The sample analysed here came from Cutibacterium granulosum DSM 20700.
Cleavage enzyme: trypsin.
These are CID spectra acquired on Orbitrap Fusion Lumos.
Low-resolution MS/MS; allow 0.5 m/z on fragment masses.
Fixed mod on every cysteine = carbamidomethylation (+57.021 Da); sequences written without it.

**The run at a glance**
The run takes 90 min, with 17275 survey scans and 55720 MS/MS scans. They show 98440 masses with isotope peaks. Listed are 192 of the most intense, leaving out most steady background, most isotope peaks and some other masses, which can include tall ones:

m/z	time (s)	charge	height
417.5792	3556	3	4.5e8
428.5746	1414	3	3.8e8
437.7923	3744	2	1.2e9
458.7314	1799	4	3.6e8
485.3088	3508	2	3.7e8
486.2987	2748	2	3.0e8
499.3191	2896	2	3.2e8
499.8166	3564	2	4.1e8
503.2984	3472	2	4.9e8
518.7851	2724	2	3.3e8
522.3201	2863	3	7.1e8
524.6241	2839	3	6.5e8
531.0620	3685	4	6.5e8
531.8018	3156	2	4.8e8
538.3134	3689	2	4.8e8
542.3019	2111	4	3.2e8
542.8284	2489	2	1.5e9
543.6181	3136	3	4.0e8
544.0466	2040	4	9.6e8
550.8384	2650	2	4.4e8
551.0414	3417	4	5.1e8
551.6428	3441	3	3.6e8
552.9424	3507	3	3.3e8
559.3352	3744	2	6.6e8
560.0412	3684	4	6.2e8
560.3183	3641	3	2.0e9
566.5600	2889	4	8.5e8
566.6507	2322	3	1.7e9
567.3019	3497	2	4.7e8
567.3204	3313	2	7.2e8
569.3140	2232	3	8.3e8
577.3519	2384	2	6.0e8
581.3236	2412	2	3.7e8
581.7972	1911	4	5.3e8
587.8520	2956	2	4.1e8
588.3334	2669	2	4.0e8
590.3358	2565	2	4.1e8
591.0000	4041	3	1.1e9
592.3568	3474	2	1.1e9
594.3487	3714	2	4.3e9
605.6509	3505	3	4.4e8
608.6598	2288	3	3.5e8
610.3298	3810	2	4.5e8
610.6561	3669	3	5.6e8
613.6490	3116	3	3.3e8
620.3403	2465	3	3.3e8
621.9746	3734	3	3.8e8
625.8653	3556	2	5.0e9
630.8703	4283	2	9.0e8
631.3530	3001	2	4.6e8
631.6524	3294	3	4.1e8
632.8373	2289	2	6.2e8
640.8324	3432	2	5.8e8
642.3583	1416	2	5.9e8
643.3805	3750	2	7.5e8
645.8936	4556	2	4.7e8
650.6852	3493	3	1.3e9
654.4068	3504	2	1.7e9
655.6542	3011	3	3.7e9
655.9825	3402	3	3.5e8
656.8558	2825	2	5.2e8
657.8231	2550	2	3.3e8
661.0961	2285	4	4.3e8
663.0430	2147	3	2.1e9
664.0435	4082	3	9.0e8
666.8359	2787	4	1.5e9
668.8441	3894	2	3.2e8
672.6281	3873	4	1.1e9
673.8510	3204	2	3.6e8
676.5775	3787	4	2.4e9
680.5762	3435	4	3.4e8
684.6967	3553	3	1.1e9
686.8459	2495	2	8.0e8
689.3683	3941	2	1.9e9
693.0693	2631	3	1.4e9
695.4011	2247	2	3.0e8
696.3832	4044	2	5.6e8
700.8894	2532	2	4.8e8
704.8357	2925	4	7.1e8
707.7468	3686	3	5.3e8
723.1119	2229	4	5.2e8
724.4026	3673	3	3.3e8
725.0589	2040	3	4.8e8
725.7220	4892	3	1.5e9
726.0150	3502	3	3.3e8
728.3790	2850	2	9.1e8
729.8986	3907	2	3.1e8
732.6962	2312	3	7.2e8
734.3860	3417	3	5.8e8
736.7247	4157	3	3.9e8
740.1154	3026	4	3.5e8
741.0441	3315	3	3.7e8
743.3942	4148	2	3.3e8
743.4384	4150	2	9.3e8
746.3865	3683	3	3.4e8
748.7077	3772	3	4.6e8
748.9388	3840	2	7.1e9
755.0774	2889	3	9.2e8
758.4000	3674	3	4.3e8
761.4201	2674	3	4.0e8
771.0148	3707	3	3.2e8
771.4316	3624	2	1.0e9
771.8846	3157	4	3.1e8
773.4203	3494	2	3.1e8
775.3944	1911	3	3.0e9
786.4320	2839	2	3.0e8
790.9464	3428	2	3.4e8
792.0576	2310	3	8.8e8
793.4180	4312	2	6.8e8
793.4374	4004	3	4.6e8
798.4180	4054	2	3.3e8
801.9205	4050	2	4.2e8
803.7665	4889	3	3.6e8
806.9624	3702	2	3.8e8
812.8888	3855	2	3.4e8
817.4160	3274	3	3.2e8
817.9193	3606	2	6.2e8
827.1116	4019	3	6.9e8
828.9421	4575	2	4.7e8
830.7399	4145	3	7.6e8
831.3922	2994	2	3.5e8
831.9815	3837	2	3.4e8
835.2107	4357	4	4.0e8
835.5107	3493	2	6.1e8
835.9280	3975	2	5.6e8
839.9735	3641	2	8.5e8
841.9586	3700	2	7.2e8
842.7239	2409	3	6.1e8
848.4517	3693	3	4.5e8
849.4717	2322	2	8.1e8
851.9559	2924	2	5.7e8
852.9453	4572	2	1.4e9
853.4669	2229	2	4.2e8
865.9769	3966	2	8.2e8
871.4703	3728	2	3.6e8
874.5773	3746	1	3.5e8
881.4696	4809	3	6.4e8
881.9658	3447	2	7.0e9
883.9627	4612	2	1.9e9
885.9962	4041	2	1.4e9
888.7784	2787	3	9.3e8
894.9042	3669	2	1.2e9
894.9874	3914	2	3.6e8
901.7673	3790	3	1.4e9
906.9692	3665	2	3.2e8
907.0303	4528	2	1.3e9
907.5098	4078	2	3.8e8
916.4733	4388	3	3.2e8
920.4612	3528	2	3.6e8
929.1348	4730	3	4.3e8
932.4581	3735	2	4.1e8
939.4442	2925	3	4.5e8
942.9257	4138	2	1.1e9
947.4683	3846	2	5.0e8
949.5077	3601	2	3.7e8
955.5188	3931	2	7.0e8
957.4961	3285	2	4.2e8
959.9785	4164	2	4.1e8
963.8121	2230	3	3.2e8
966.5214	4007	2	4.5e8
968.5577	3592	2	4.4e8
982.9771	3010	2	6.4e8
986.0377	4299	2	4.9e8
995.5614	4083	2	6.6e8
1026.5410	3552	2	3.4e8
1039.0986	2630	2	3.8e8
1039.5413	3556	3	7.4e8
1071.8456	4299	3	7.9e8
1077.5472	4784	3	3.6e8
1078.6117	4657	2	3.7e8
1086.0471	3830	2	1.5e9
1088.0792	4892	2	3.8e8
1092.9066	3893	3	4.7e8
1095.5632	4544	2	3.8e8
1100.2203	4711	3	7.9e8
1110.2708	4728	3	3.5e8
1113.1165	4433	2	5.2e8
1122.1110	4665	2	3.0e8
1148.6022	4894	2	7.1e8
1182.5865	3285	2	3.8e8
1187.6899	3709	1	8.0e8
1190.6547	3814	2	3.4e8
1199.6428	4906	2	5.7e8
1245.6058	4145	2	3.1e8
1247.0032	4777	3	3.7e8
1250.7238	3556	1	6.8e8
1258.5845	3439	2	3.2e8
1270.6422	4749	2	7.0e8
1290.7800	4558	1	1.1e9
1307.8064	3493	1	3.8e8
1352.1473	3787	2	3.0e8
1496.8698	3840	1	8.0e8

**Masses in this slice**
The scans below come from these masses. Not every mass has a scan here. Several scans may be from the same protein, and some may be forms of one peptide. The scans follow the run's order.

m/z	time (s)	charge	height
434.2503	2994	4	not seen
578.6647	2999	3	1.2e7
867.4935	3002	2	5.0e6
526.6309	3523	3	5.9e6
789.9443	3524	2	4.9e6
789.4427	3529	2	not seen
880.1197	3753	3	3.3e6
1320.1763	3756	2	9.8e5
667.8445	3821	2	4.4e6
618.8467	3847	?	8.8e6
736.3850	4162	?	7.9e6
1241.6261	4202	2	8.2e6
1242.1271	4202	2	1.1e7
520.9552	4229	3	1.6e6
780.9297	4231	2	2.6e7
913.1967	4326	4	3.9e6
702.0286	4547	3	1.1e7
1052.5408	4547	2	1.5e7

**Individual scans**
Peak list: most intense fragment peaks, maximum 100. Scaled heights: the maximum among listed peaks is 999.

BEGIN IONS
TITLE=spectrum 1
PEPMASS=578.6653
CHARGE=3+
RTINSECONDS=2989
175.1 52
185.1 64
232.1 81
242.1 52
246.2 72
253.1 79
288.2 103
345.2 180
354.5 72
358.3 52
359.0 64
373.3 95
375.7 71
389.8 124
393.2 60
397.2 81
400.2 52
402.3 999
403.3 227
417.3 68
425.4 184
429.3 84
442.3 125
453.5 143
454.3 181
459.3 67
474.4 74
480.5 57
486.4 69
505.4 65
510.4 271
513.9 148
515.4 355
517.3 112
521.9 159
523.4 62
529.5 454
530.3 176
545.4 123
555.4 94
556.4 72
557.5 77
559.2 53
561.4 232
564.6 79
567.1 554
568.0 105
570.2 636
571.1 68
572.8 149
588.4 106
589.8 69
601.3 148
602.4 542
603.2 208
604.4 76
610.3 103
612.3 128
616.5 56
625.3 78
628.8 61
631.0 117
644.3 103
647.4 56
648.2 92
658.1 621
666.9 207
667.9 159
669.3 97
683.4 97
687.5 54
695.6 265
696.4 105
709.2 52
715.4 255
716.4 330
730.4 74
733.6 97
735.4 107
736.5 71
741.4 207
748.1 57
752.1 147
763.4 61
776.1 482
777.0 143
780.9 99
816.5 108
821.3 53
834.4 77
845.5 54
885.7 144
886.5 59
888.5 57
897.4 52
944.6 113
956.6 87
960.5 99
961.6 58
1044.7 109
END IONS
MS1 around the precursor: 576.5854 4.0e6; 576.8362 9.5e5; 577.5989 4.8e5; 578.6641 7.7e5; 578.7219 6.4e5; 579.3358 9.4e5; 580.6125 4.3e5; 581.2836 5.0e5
Peak identities: 175.1 [y(1)], 232.1 [y(2)], 345.2 [y(3)], 402.3 [y(4)], 515.4 [y(5)], 602.4 [y(6)], 715.4 [y(7)], 358.3 [y(7)++], 885.7 [y(9)], 956.6 [y(10)], 389.8 [b(7)++], 425.4 [b(8)++], 510.4 [b(10)++], 567.1 [b(11)++], 610.3 [b(12)++], 666.9 [b(13)++], 695.6 [b(14)++], 752.1 [b(15)++], 716.4 [y(15)-H2O++], 601.3 [b(12)-H2O++], 658.1 [b(13)-H2O++], 572.8 [p-H2O+++], 403.3 [y(4) isotope], 603.2 [y(6) isotope], 886.5 [y(9) isotope]
Candidates, best first:
  RQAHDVAAGLLSLGLGR [near certain, 99%]
Source protein: AMP-dependent synthetase (L860_02660, A0A9X5LV91)

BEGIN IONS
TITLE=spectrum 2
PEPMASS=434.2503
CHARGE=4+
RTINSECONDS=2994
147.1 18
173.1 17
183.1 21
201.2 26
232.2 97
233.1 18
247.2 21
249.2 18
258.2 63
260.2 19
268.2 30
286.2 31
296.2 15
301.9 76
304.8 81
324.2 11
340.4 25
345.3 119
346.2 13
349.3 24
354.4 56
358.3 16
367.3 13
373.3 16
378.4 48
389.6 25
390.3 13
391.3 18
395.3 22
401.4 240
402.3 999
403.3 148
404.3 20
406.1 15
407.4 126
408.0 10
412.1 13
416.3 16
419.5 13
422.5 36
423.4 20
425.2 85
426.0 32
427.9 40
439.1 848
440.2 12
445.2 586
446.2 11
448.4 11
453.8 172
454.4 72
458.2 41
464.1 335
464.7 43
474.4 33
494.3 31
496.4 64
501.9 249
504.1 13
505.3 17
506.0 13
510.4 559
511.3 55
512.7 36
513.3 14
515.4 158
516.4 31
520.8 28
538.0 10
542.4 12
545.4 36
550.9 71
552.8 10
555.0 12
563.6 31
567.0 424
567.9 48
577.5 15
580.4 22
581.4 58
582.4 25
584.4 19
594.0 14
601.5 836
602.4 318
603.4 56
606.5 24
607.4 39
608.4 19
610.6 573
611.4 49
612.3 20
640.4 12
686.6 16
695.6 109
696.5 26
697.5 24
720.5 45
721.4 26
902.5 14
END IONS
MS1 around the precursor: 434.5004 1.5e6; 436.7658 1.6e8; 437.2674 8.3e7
Same neutral mass as scan 1, in a different charge state and at about the same time. Shared peaks include scan 1's b(11)++, b(12)++, b(14)++, y(2), y(3), y(4), y(5) and y(6).
Peak identities: 232.2 [y(2)], 345.3 [y(3)], 402.3 [y(4)], 515.4 [y(5)], 602.4 [y(6)], 247.2 [b(4)++], 304.8 [b(5)++], 425.2 [b(8)++], 453.8 [b(9)++], 510.4 [b(10)++], 567.0 [b(11)++], 610.6 [b(12)++], 407.4 [b(12)+++], 695.6 [b(14)++], 464.1 [b(14)+++], 268.2 [b(2)-NH3], 601.5 [b(12)-H2O++], 403.3 [y(4) isotope], 516.4 [y(5) isotope], 603.4 [y(6) isotope]
Candidates, best first:
  RQAHDVAAGLLSLGLGR [near certain, 99%]
Source protein: AMP-dependent synthetase (L860_02660, A0A9X5LV91)

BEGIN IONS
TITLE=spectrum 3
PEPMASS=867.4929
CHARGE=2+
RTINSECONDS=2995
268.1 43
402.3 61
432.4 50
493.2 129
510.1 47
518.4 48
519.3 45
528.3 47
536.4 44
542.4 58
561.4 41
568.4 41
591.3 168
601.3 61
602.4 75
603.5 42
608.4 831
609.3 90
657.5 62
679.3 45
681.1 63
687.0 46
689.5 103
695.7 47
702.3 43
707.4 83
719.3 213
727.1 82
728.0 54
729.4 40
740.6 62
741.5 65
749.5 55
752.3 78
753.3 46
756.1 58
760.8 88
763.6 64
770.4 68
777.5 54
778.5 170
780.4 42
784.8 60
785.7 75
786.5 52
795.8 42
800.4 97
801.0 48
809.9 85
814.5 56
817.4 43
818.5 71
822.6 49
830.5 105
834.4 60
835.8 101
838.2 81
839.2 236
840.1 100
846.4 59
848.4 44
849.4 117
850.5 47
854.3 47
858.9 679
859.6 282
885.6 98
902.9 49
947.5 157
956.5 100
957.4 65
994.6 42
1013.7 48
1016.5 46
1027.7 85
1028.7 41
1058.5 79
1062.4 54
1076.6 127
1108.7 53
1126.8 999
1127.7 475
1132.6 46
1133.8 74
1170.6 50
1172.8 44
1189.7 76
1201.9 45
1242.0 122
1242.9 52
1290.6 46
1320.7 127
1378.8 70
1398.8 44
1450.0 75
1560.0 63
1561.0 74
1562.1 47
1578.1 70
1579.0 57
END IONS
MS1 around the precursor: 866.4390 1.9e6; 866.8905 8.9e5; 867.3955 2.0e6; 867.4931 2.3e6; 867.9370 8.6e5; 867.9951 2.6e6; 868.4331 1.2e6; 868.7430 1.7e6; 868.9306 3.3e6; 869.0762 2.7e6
The same neutral mass as scan 1, at another charge and at about the same time. Shared peaks include that scan's y(4), y(6), y(9) and y(10).
Peak identities: 402.3 [y(4)], 602.4 [y(6)], 885.6 [y(9)], 956.5 [y(10)], 1027.7 [y(11)], 1126.8 [y(12)], 1242.0 [y(13)], 1378.8 [y(14)], 1578.1 [y(16)], 493.2 [b(4)], 608.4 [b(5)], 707.4 [b(6)], 778.5 [b(7)], 849.4 [b(8)], 1132.6 [b(11)], 1108.7 [y(12)-H2O], 268.1 [b(2)-NH3], 591.3 [b(5)-NH3], 689.5 [b(6)-H2O], 679.3 [a(6)], 858.9 [p-H2O++], 609.3 [b(5) isotope], 850.5 [b(8) isotope], 957.4 [y(10) isotope], 1028.7 [y(11) isotope], 1127.7 [y(12) isotope], 1242.9 [y(13) isotope], 1579.0 [y(16) isotope]
Candidates, best first:
  RQAHDVAAGLLSLGLGR [near certain, 99%]
Source protein: AMP-dependent synthetase (L860_02660, A0A9X5LV91)

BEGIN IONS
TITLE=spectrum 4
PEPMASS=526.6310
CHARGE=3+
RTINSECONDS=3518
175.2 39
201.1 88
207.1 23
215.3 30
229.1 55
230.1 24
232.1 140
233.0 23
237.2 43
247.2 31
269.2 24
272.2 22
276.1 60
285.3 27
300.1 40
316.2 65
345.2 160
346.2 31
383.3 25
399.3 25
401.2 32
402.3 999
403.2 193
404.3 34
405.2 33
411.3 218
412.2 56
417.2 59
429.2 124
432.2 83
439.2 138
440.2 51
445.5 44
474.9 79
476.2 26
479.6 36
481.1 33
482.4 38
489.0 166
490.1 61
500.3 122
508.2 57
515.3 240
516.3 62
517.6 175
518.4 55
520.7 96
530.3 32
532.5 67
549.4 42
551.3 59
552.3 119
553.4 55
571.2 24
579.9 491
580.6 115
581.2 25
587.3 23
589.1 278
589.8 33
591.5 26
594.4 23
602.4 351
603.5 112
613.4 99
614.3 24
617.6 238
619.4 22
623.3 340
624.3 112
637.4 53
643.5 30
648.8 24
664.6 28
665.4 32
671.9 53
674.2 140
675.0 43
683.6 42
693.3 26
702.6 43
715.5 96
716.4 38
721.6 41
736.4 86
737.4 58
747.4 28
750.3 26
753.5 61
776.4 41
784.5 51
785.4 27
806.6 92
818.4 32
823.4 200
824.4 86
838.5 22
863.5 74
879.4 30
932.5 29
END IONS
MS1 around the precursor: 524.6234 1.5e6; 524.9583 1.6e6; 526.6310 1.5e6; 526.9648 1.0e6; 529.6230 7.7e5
Against scan 3, the neutral mass is about 156.10 Da lighter. Shared peaks include scan 3's y(4) and y(6). Shifted by that mass: that scan's b(6) to 551.3 (b(5) here).
Peak identities: 175.2 [y(1)], 232.1 [y(2)], 345.2 [y(3)], 402.3 [y(4)], 515.3 [y(5)], 602.4 [y(6)], 715.5 [y(7)], 551.3 [b(5)], 750.3 [b(8)], 863.5 [b(9)], 432.2 [b(9)++], 489.0 [b(10)++], 589.1 [b(12)++], 617.6 [b(13)++], 674.2 [b(14)++], 579.9 [b(12)-H2O++], 520.7 [p-H2O+++], 403.2 [y(4) isotope], 516.3 [y(5) isotope], 603.5 [y(6) isotope], 716.4 [y(7) isotope]
Candidates, best first:
  QAHDVAAGLLSLGLGR [near certain, 99%]
Source protein: AMP-dependent synthetase (L860_02660, A0A9X5LV91)

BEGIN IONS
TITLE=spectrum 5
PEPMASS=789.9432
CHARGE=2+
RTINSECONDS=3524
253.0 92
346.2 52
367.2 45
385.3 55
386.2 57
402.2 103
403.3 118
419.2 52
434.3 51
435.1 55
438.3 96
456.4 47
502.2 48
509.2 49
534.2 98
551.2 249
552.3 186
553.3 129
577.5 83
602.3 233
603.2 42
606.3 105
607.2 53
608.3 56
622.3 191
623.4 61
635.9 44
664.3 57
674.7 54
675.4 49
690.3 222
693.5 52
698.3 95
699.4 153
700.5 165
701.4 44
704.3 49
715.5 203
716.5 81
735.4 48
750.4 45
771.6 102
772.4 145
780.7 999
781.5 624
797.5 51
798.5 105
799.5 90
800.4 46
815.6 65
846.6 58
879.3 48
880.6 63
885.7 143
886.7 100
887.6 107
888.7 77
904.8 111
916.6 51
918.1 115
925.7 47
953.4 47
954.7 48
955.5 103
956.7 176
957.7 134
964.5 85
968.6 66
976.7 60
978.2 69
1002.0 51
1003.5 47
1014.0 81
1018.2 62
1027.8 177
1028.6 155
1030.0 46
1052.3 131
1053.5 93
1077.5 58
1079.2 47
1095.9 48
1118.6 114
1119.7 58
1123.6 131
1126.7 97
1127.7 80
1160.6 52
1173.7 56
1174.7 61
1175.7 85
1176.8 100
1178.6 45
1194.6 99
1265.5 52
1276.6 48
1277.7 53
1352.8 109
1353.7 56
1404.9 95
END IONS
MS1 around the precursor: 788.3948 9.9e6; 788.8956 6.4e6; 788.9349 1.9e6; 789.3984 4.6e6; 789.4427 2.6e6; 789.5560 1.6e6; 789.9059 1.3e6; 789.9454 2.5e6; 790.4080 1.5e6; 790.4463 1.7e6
Peak identities: 402.2 [y(4)], 602.3 [y(6)], 715.5 [y(7)], 885.7 [y(9)], 956.7 [y(10)], 1027.8 [y(11)], 1126.7 [y(12)], 551.2 [b(5)], 622.3 [b(6)], 693.5 [b(7)], 750.4 [b(8)], 976.7 [b(10)], 1176.8 [b(12)], 385.3 [y(4)-NH3], 435.1 [b(4)-NH3], 534.2 [b(5)-NH3], 675.4 [b(7)-H2O], 846.6 [b(9)-NH3], 780.7 [p-H2O++], 603.2 [y(6) isotope], 623.4 [b(6) isotope], 716.5 [y(7) isotope], 886.7 [y(9) isotope], 957.7 [y(10) isotope], 1127.7 [y(12) isotope]
Candidates, best first:
  QAHDVAAGLLSLGLGR picked at isotope +1 [near certain, 99%]
Source protein: AMP-dependent synthetase (L860_02660, A0A9X5LV91)

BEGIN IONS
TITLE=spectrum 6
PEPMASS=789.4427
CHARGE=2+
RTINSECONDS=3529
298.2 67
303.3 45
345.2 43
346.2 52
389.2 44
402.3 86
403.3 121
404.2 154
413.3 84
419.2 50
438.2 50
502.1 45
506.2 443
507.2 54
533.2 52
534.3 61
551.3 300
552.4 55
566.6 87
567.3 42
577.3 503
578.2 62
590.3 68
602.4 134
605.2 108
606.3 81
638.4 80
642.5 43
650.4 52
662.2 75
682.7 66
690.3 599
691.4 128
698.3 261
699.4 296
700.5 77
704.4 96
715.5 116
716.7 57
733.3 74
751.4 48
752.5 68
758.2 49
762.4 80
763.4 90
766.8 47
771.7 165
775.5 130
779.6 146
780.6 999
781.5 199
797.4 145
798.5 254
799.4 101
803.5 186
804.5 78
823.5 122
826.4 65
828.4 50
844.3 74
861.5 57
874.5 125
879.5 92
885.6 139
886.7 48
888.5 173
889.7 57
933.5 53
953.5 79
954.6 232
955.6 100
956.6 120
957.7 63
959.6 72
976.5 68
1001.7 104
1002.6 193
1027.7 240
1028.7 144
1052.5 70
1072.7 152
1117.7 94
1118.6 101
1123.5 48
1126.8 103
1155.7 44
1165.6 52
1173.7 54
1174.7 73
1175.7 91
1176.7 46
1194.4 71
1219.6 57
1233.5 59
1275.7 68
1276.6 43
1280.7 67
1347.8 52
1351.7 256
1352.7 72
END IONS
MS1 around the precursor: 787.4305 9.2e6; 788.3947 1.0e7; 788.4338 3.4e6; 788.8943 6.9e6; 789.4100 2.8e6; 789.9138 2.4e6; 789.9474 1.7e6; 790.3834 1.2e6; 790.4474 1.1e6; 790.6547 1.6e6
The same neutral mass as scan 4, at another charge and at about the same time. Recurring here: that scan's b(5), y(3), y(4), y(6) and y(7).
Peak identities: 345.2 [y(3)], 402.3 [y(4)], 602.4 [y(6)], 715.5 [y(7)], 828.4 [y(8)], 885.6 [y(9)], 956.6 [y(10)], 1027.7 [y(11)], 1126.8 [y(12)], 690.3 [y(14)++], 551.3 [b(5)], 976.5 [b(10)], 533.2 [b(5)-H2O], 534.3 [b(5)-NH3], 605.2 [b(6)-NH3], 733.3 [b(8)-NH3], 959.6 [b(10)-NH3], 780.6 [p-H2O++], 552.4 [b(5) isotope], 716.7 [y(7) isotope], 886.7 [y(9) isotope], 957.7 [y(10) isotope], 1028.7 [y(11) isotope]
Candidates, best first:
  QAHDVAAGLLSLGLGR [near certain, 99%]
Source protein: AMP-dependent synthetase (L860_02660, A0A9X5LV91)

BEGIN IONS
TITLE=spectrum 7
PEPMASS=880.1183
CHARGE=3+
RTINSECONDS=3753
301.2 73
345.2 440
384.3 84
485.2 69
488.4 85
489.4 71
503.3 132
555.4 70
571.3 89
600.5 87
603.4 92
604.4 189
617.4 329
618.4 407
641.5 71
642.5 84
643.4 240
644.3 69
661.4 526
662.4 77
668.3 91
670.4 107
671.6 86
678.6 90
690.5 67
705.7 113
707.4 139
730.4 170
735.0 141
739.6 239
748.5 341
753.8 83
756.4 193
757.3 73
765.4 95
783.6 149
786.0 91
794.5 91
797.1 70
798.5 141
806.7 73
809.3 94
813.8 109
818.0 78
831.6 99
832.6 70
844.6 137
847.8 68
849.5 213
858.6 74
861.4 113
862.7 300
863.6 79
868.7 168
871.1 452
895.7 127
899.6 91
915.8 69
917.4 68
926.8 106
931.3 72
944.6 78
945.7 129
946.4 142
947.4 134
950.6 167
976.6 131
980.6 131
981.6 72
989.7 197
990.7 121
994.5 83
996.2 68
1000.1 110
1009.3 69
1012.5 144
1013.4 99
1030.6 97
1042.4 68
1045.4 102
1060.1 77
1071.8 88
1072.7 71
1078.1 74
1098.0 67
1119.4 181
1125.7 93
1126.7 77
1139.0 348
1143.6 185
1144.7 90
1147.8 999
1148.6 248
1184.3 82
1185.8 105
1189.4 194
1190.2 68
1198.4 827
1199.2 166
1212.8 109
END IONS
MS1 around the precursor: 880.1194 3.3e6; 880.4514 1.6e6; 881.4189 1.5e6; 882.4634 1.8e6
Peak identities: 345.2 [y(3)], 503.3 [y(5)], 604.4 [y(6)], 661.4 [y(7)], 849.5 [y(9)], 1012.5 [y(10)], 1143.6 [y(11)], 670.4 [b(6)], 798.5 [b(7)], 641.5 [b(12)++], 895.7 [b(16)++], 989.7 [b(18)++], 1147.8 [b(22)++], 1198.4 [b(23)++], 384.3 [y(4)-H2O], 485.2 [y(5)-H2O], 643.4 [y(7)-H2O], 730.4 [y(8)-H2O], 994.5 [y(10)-H2O], 739.6 [b(14)-H2O++], 980.6 [b(18)-H2O++], 748.5 [y(8) or b(14)++], 644.3 [y(7)-H2O isotope], 662.4 [y(7) isotope], 1013.4 [y(10) isotope], 1144.7 [y(11) isotope]
Candidates, best first:
  RTIDAIQPSDLATIMYTSGTTGTPK [near certain, 99%]
Source protein: AMP-dependent synthetase (L860_02660, A0A9X5LV91)

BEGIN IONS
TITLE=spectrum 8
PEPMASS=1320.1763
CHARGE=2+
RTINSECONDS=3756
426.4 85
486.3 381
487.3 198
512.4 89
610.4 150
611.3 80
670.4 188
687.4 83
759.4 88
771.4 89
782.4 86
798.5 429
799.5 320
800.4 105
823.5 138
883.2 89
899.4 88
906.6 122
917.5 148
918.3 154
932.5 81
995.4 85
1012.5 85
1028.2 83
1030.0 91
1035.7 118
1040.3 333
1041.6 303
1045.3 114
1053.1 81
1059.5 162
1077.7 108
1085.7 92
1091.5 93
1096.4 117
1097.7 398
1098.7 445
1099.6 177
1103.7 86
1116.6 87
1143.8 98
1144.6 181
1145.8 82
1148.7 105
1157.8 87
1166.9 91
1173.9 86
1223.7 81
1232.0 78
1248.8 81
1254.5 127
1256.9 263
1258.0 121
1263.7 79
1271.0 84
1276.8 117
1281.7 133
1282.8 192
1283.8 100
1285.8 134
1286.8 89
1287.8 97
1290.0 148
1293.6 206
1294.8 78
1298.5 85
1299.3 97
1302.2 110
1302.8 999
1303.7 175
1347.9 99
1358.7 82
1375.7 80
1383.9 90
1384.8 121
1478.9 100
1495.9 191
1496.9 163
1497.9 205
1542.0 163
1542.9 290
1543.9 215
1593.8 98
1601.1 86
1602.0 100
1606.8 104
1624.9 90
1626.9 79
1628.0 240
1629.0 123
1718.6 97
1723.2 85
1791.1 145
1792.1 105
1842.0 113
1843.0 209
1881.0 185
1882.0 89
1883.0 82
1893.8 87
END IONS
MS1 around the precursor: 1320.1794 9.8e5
Peak identities: 1012.5 [y(10)], 1542.0 [y(15)], 771.4 [y(15)++], 486.3 [b(4)], 670.4 [b(6)], 798.5 [b(7)], 1097.7 [b(10)], 1495.9 [b(14)], 1626.9 [b(15)], 1263.7 [b(12)-H2O], 1478.9 [b(14)-NH3], 1496.9 [b(14) isotope]
Candidates, best first:
  RTIDAIQPSDLATIMYTSGTTGTPK picked at isotope +1 [very likely, 85%]
  RTIDAIQ(+0.98)PSDLATIMYTSGTTGTPK [long shot, 5%]
A deamidated peptide is hard to tell from a heavier isotope of the unmodified one.
Source protein: AMP-dependent synthetase (L860_02660, A0A9X5LV91)

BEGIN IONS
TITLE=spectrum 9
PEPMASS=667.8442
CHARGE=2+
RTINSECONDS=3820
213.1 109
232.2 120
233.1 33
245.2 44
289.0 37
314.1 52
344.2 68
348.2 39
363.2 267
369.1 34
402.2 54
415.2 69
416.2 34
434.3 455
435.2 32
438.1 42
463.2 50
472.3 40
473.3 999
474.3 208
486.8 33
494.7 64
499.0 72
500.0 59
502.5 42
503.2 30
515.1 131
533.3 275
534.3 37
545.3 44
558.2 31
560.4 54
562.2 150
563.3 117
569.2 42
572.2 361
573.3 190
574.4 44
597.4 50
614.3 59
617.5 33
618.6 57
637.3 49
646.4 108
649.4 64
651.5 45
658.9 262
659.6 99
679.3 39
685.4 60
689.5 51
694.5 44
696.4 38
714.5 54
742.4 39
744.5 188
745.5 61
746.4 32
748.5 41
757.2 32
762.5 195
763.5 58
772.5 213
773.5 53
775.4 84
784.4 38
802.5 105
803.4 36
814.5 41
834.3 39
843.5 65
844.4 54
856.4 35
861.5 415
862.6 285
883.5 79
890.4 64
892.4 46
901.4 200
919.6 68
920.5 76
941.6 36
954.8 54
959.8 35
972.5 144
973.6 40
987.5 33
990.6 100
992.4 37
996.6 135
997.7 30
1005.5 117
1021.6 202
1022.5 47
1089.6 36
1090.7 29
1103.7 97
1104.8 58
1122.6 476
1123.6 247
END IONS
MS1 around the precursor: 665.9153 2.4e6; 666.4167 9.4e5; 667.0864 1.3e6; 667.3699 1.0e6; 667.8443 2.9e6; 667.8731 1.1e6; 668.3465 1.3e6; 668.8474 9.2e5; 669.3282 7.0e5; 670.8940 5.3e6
Peak identities: 232.2 [y(2)], 363.2 [y(3)], 434.3 [y(4)], 533.3 [y(5)], 646.4 [y(6)], 775.4 [y(7)], 890.4 [y(8)], 1122.6 [y(10)], 213.1 [b(2)], 314.1 [b(3)], 560.4 [b(5)], 802.5 [b(7)], 901.4 [b(8)], 972.5 [b(9)], 1103.7 [b(10)], 784.4 [b(7)-H2O], 883.5 [b(8)-H2O], 658.9 [p-H2O++], 435.2 [y(4) isotope], 534.3 [y(5) isotope], 803.4 [b(7) isotope], 973.6 [b(9) isotope], 1104.8 [b(10) isotope], 1123.6 [y(10) isotope]
Candidates, best first:
  VITMDELVAMGR [near certain, 99%]
Source protein: AMP-dependent synthetase (L860_02660, A0A9X5LV91)

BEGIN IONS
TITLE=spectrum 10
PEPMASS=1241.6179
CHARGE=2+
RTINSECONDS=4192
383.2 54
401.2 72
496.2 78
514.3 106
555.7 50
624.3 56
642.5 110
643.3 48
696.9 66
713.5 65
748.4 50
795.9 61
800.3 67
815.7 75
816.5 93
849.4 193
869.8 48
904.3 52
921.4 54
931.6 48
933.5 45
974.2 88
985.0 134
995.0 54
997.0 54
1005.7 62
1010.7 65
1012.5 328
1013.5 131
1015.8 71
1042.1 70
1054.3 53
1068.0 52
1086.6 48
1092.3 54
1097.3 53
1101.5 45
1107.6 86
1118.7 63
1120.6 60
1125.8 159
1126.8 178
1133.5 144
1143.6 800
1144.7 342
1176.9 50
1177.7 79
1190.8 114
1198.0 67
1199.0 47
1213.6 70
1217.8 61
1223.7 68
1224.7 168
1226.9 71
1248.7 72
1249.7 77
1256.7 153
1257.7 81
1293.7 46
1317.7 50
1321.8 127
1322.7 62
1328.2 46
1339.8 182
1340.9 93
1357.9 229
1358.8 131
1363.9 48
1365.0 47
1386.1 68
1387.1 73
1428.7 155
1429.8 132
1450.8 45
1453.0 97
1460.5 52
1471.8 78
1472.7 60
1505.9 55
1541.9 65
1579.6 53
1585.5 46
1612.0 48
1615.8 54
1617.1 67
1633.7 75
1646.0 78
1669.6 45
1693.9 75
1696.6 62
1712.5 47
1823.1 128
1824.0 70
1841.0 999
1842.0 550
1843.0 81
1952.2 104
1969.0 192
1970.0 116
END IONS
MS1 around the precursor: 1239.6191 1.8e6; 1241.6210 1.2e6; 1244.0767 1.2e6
Relative to scan 7, this peptide measures about 156.11 Da lighter. The peaks in common include that scan's y(9), y(10) and y(11). Moved by the same mass: that scan's b(6) to 514.3 (b(5) here), b(7) to 642.5 (b(6) here).
Peak identities: 748.4 [y(8)], 849.4 [y(9)], 1012.5 [y(10)], 1143.6 [y(11)], 1256.7 [y(12)], 1357.9 [y(13)], 1428.7 [y(14)], 1541.9 [y(15)], 1841.0 [y(18)], 1969.0 [y(19)], 985.0 [y(19)++], 401.2 [b(4)], 514.3 [b(5)], 642.5 [b(6)], 1125.8 [b(11)], 1339.8 [b(13)], 1633.7 [b(15)], 1823.1 [y(18)-H2O], 383.2 [b(4)-H2O], 496.2 [b(5)-H2O], 624.3 [b(6)-H2O], 1107.6 [b(11)-H2O], 1321.8 [b(13)-H2O], 1453.0 [b(14)-H2O], 1615.8 [b(15)-H2O], 1952.2 [y(19)-NH3 or a(19)], 643.3 [b(6) isotope], 1013.5 [y(10) isotope], 1144.7 [y(11) isotope], 1257.7 [y(12) isotope], 1340.9 [b(13) isotope], 1358.8 [y(13) isotope], 1429.8 [y(14) isotope], 1842.0 [y(18) isotope], 1970.0 [y(19) isotope]
Candidates, best first:
  TIDAIQPSDLATIMYTSGTTGTPK [very likely, 90%]
Source protein: AMP-dependent synthetase (L860_02660, A0A9X5LV91)

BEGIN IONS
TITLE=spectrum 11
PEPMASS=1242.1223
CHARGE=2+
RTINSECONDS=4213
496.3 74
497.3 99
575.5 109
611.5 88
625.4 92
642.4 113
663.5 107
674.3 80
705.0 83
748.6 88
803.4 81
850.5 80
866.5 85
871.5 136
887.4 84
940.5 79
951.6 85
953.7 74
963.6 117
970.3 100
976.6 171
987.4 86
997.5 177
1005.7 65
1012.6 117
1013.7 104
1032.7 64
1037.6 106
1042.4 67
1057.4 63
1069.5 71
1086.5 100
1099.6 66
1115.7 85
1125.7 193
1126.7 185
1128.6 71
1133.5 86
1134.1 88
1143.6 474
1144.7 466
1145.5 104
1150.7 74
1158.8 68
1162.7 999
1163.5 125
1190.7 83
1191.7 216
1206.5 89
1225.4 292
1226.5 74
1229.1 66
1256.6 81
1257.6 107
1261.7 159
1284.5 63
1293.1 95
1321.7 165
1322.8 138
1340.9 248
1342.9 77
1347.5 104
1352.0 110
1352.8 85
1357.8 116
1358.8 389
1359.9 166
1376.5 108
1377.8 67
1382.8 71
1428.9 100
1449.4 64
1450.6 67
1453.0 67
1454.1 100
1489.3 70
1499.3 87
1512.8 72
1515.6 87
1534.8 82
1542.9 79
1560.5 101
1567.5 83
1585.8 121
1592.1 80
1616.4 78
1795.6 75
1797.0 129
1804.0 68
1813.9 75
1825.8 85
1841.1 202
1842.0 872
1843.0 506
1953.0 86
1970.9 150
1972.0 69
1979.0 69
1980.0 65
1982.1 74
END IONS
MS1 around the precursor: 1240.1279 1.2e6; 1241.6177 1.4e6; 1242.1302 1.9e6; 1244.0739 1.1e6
Peak identities: 748.6 [y(8)], 1012.6 [y(10)], 1143.6 [y(11)], 1256.6 [y(12)], 1357.8 [y(13)], 1428.9 [y(14)], 1841.1 [y(18)], 642.4 [b(6)], 1125.7 [b(11)], 1032.7 [y(20)-H2O++], 496.3 [b(5)-H2O], 625.4 [b(6)-NH3], 1037.6 [b(10)-NH3], 1321.7 [b(13)-H2O], 1453.0 [b(14)-H2O], 1804.0 [b(17)-H2O]
Candidates, best first:
  TIDAIQPSDLATIMYTSGTTGTPK picked at isotope +1 [very likely, 90%]
Source protein: AMP-dependent synthetase (L860_02660, A0A9X5LV91)

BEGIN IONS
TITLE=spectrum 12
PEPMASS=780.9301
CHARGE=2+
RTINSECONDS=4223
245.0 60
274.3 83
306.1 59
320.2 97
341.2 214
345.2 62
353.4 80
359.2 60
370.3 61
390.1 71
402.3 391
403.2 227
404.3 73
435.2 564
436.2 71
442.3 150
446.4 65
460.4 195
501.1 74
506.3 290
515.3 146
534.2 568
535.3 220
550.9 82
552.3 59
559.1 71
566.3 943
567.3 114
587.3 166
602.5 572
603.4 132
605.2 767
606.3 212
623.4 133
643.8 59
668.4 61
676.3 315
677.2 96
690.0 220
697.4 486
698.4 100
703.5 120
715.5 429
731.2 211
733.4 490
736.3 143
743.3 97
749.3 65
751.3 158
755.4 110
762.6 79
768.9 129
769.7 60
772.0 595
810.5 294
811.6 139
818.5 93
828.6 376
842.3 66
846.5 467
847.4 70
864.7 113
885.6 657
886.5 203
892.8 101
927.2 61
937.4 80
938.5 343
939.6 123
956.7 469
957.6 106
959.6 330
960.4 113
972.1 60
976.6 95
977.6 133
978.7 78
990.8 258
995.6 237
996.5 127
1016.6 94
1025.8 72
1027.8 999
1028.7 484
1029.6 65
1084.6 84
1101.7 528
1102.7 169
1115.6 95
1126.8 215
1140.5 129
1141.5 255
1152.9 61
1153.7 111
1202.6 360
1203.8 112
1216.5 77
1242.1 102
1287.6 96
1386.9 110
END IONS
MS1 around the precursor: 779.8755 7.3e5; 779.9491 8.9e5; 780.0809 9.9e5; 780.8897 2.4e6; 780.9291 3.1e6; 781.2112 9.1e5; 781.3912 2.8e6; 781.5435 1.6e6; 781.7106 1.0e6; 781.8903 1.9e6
Compared with scan 6, the neutral mass is about 17.03 Da lighter. The peaks in common include that scan's y(6), y(7), y(8), y(9), y(10), y(11), y(12) and y(14)++. Moved by the same mass: that scan's b(5) to 534.2, b(10) to 959.6.
Peak identities: 345.2 [y(3)], 402.3 [y(4)], 515.3 [y(5)], 602.5 [y(6)], 715.5 [y(7)], 828.6 [y(8)], 885.6 [y(9)], 956.7 [y(10)], 1027.8 [y(11)], 1126.8 [y(12)], 690.0 [y(14)++], 320.2 [b(3)], 435.2 [b(4)], 534.2 [b(5)], 605.2 [b(6)], 676.3 [b(7)], 733.4 [b(8)], 846.5 [b(9)], 959.6 [b(10)], 1386.9 [b(15)], 587.3 [b(6)-H2O], 506.3 [a(5)], 818.5 [a(9)], 772.0 [p-H2O++], 436.2 [b(4) isotope], 535.3 [b(5) isotope], 603.4 [y(6) isotope], 606.3 [b(6) isotope], 677.2 [b(7) isotope], 847.4 [b(9) isotope], 886.5 [y(9) isotope], 957.6 [y(10) isotope], 960.4 [b(10) isotope], 1028.7 [y(11) isotope]
Candidates, best first:
  (-17.03)-QAHDVAAGLLSLGLGR [near certain, 99%]
Source protein: AMP-dependent synthetase (L860_02660, A0A9X5LV91)

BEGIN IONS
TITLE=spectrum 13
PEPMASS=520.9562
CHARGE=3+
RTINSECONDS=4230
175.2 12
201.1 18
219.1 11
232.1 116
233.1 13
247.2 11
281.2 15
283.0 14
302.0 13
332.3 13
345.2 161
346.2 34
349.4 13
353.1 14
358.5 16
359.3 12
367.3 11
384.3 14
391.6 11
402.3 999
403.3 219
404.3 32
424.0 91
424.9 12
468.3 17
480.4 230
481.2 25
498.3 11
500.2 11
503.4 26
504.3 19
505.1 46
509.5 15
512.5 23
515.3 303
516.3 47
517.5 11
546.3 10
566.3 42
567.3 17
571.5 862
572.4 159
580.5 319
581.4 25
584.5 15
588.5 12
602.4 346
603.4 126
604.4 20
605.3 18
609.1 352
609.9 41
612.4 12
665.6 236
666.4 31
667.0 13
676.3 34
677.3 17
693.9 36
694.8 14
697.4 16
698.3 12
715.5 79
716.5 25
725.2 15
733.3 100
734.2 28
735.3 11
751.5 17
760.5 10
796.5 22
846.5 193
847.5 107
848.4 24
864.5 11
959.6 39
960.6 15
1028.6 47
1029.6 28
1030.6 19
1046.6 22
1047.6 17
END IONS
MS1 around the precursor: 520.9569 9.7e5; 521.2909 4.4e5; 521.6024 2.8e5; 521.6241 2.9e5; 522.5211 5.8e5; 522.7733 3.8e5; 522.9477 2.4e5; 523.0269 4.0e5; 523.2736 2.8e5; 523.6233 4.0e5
Same neutral mass as scan 12, at another charge and at about the same time. Shared peaks include that scan's b(7), b(8), b(9), b(10), y(3), y(4), y(6) and y(7).
Peak identities: 232.1 [y(2)], 345.2 [y(3)], 402.3 [y(4)], 602.4 [y(6)], 715.5 [y(7)], 676.3 [b(7)], 733.3 [b(8)], 846.5 [b(9)], 424.0 [b(9)++], 959.6 [b(10)], 480.4 [b(10)++], 1046.6 [b(11)], 580.5 [b(12)++], 609.1 [b(13)++], 665.6 [b(14)++], 693.9 [b(15)++], 1028.6 [b(11)-H2O], 571.5 [b(12)-H2O++], 403.3 [y(4) isotope], 603.4 [y(6) isotope], 677.3 [b(7) isotope], 734.2 [b(8) isotope], 847.5 [b(9) isotope], 960.6 [b(10) isotope], 1029.6 [b(11)-H2O isotope], 1047.6 [b(11) isotope]
Candidates, best first:
  (-17.03)-QAHDVAAGLLSLGLGR [near certain, 99%]
Source protein: AMP-dependent synthetase (L860_02660, A0A9X5LV91)

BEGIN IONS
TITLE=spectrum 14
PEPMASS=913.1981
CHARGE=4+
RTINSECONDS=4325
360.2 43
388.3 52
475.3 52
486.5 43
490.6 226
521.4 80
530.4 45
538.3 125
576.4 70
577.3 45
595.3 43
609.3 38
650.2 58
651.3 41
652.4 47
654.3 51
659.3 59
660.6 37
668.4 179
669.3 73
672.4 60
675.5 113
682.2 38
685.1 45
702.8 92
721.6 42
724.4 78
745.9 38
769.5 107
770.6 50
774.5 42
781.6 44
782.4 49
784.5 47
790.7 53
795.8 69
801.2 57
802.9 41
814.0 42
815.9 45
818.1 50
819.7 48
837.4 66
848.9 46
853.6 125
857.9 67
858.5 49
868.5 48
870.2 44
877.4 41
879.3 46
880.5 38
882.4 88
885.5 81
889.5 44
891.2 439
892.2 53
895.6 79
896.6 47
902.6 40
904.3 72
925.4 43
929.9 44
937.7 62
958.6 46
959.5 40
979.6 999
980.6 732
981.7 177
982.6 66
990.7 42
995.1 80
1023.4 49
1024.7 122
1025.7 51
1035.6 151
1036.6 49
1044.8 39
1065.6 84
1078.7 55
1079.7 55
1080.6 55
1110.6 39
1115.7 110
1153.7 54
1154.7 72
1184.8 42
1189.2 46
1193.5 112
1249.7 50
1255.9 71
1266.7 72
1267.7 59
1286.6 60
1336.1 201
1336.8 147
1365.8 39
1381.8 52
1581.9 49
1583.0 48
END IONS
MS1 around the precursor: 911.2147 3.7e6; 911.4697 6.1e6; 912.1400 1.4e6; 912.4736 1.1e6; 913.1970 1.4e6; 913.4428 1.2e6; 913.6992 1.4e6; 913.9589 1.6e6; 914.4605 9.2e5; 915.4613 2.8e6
Peak identities: 521.4 [y(4)], 668.4 [y(5)], 769.5 [y(6)], 882.4 [y(7)], 979.6 [y(8)], 490.6 [y(8)++], 1078.7 [y(9)], 702.8 [b(13)++], 1193.5 [b(23)++], 1336.1 [b(25)++], 891.2 [b(25)+++], 669.3 [y(5) isotope], 770.6 [y(6) isotope], 980.6 [y(8) isotope]
Candidates, best first:
  Q(+0.98)ADAHPDHVAFLTPVGGSDEPNEWVPLTFAQFR [toss-up, 60%]
  QADAHPDHVAFLTPVGGSDEPNEWVPLTFAQFR picked at isotope +1 [long shot, 25%]
A deamidated peptide is hard to tell from a heavier isotope of the unmodified one.
Source protein: AMP-dependent synthetase (L860_02660, A0A9X5LV91)

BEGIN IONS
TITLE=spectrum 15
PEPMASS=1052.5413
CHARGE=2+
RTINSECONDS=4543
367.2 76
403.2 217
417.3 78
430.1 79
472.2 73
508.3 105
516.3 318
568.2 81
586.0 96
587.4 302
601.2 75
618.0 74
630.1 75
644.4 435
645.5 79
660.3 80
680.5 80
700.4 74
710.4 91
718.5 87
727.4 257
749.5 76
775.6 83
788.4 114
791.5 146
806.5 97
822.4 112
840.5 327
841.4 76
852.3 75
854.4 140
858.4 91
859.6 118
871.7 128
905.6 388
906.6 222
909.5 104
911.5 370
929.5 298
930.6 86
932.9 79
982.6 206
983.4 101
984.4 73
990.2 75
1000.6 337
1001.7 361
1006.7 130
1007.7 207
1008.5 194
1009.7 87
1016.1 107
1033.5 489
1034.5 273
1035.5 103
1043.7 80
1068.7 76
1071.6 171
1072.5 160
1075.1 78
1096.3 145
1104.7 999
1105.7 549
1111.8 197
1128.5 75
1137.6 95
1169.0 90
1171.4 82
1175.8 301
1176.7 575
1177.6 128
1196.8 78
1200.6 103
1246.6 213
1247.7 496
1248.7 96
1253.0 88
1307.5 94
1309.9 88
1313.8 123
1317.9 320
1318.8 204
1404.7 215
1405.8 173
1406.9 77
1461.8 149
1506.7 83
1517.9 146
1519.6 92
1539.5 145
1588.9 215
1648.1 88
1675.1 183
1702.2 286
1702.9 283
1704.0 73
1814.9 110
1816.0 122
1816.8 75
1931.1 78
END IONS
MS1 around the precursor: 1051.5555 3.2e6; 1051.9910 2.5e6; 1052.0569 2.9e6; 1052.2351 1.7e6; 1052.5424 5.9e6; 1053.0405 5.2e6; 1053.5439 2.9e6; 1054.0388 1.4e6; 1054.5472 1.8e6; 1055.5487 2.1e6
Peak identities: 403.2 [y(3)], 516.3 [y(4)], 644.4 [y(6)], 791.5 [y(7)], 905.6 [y(8)], 1033.5 [y(9)], 1104.7 [y(10)], 1175.8 [y(11)], 1246.6 [y(12)], 1317.9 [y(13)], 1404.7 [y(14)], 700.4 [b(6)], 858.4 [b(8)], 929.5 [b(9)], 1000.6 [b(10)], 1071.6 [b(11)], 1313.8 [b(13)], 1588.9 [b(16)], 1814.9 [b(18)], 840.5 [b(8)-H2O], 911.5 [b(9)-H2O], 982.6 [b(10)-H2O], 430.1 [a(4)], 587.4 [y(5) or b(5)], 1517.9 [y(15) or b(15)], 1043.7 [p-H2O++], 645.5 [y(6) isotope], 906.6 [y(8) isotope], 930.6 [b(9) isotope], 983.4 [b(10)-H2O isotope], 1034.5 [y(9) isotope], 1105.7 [y(10) isotope], 1318.8 [y(13) isotope], 1405.8 [y(14) isotope], 1816.0 [b(18) isotope]
Candidates, best first:
  SLQEELSAAAAQNFGAILDR [near certain, 99%]
Source protein: AMP-dependent synthetase (L860_02660, A0A9X5LV91)

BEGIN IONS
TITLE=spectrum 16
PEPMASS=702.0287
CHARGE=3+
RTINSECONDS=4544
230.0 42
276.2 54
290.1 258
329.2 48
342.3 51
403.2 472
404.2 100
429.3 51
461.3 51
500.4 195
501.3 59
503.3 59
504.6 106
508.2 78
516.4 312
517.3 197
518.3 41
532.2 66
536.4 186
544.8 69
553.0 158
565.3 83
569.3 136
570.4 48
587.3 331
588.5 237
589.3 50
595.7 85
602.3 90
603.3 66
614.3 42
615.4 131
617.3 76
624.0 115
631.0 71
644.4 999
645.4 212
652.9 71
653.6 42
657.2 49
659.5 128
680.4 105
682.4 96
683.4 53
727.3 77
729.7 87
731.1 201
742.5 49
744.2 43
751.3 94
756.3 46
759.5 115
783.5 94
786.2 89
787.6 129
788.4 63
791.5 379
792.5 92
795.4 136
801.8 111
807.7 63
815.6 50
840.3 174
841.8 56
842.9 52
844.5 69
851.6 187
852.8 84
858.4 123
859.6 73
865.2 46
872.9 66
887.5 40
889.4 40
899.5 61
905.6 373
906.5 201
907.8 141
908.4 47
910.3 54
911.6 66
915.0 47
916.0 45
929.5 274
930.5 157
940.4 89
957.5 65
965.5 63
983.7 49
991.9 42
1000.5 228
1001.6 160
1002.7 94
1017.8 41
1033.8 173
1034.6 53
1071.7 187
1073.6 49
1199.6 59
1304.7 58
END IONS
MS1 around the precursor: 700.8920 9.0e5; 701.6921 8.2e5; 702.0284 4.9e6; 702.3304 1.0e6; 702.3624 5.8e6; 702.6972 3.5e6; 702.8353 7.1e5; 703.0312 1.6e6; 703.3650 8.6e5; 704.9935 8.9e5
Same neutral mass as scan 15, in a different charge state and at about the same time. Recurring here: scan 15's b(9), b(10), b(11), y(3), y(4), y(6), y(7) and y(8).
Peak identities: 290.1 [y(2)], 403.2 [y(3)], 516.4 [y(4)], 644.4 [y(6)], 791.5 [y(7)], 905.6 [y(8)], 553.0 [y(10)++], 624.0 [y(12)++], 659.5 [y(13)++], 329.2 [b(3)], 787.6 [b(7)], 858.4 [b(8)], 929.5 [b(9)], 1000.5 [b(10)], 1071.7 [b(11)], 536.4 [b(11)++], 1199.6 [b(12)], 731.1 [b(14)++], 851.6 [b(17)++], 887.5 [y(8)-H2O], 569.3 [b(5)-H2O], 682.4 [b(6)-H2O], 911.6 [b(9)-H2O], 587.3 [y(5) or b(5)], 759.5 [b(15)++ or y(15)++], 404.2 [y(3) isotope], 645.4 [y(6) isotope], 788.4 [b(7) isotope], 792.5 [y(7) isotope], 859.6 [b(8) isotope], 906.5 [y(8) isotope], 930.5 [b(9) isotope], 1001.6 [b(10) isotope]
Candidates, best first:
  SLQEELSAAAAQNFGAILDR [near certain, 99%]
Source protein: AMP-dependent synthetase (L860_02660, A0A9X5LV91)

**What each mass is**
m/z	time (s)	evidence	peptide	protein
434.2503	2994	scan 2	RQAHDVAAGLLSLGLGR	AMP-dependent synthetase (A0A9X5LV91)
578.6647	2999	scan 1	RQAHDVAAGLLSLGLGR	AMP-dependent synthetase (A0A9X5LV91)
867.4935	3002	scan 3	RQAHDVAAGLLSLGLGR	AMP-dependent synthetase (A0A9X5LV91)
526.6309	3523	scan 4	QAHDVAAGLLSLGLGR	AMP-dependent synthetase (A0A9X5LV91)
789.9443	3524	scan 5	QAHDVAAGLLSLGLGR picked at isotope +1	AMP-dependent synthetase (A0A9X5LV91)
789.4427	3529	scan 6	QAHDVAAGLLSLGLGR	AMP-dependent synthetase (A0A9X5LV91)
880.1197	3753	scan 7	RTIDAIQPSDLATIMYTSGTTGTPK	AMP-dependent synthetase (A0A9X5LV91)
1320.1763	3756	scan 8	RTIDAIQPSDLATIMYTSGTTGTPK picked at isotope +1	AMP-dependent synthetase (A0A9X5LV91)
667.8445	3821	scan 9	VITMDELVAMGR	AMP-dependent synthetase (A0A9X5LV91)
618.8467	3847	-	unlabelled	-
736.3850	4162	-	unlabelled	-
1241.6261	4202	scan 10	TIDAIQPSDLATIMYTSGTTGTPK	AMP-dependent synthetase (A0A9X5LV91)
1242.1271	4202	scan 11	TIDAIQPSDLATIMYTSGTTGTPK picked at isotope +1	AMP-dependent synthetase (A0A9X5LV91)
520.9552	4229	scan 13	(-17.03)-QAHDVAAGLLSLGLGR	AMP-dependent synthetase (A0A9X5LV91)
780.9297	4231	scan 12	(-17.03)-QAHDVAAGLLSLGLGR	AMP-dependent synthetase (A0A9X5LV91)
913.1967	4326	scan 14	Q(+0.98)ADAHPDHVAFLTPVGGSDEPNEWVPLTFAQFR (uncertain)	AMP-dependent synthetase (A0A9X5LV91)
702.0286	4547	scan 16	SLQEELSAAAAQNFGAILDR	AMP-dependent synthetase (A0A9X5LV91)
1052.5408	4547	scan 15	SLQEELSAAAAQNFGAILDR	AMP-dependent synthetase (A0A9X5LV91)

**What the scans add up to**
- Scans 1, 2, 3, 4, 5, 6, 7, 8, 9, 10, 11, 12, 13, 14, 15 and 16: 7 peptides of AMP-dependent synthetase (L860_02660, A0A9X5LV91). These scans cover residues 2-71, 164-175 and 187-211 of its 617 residues.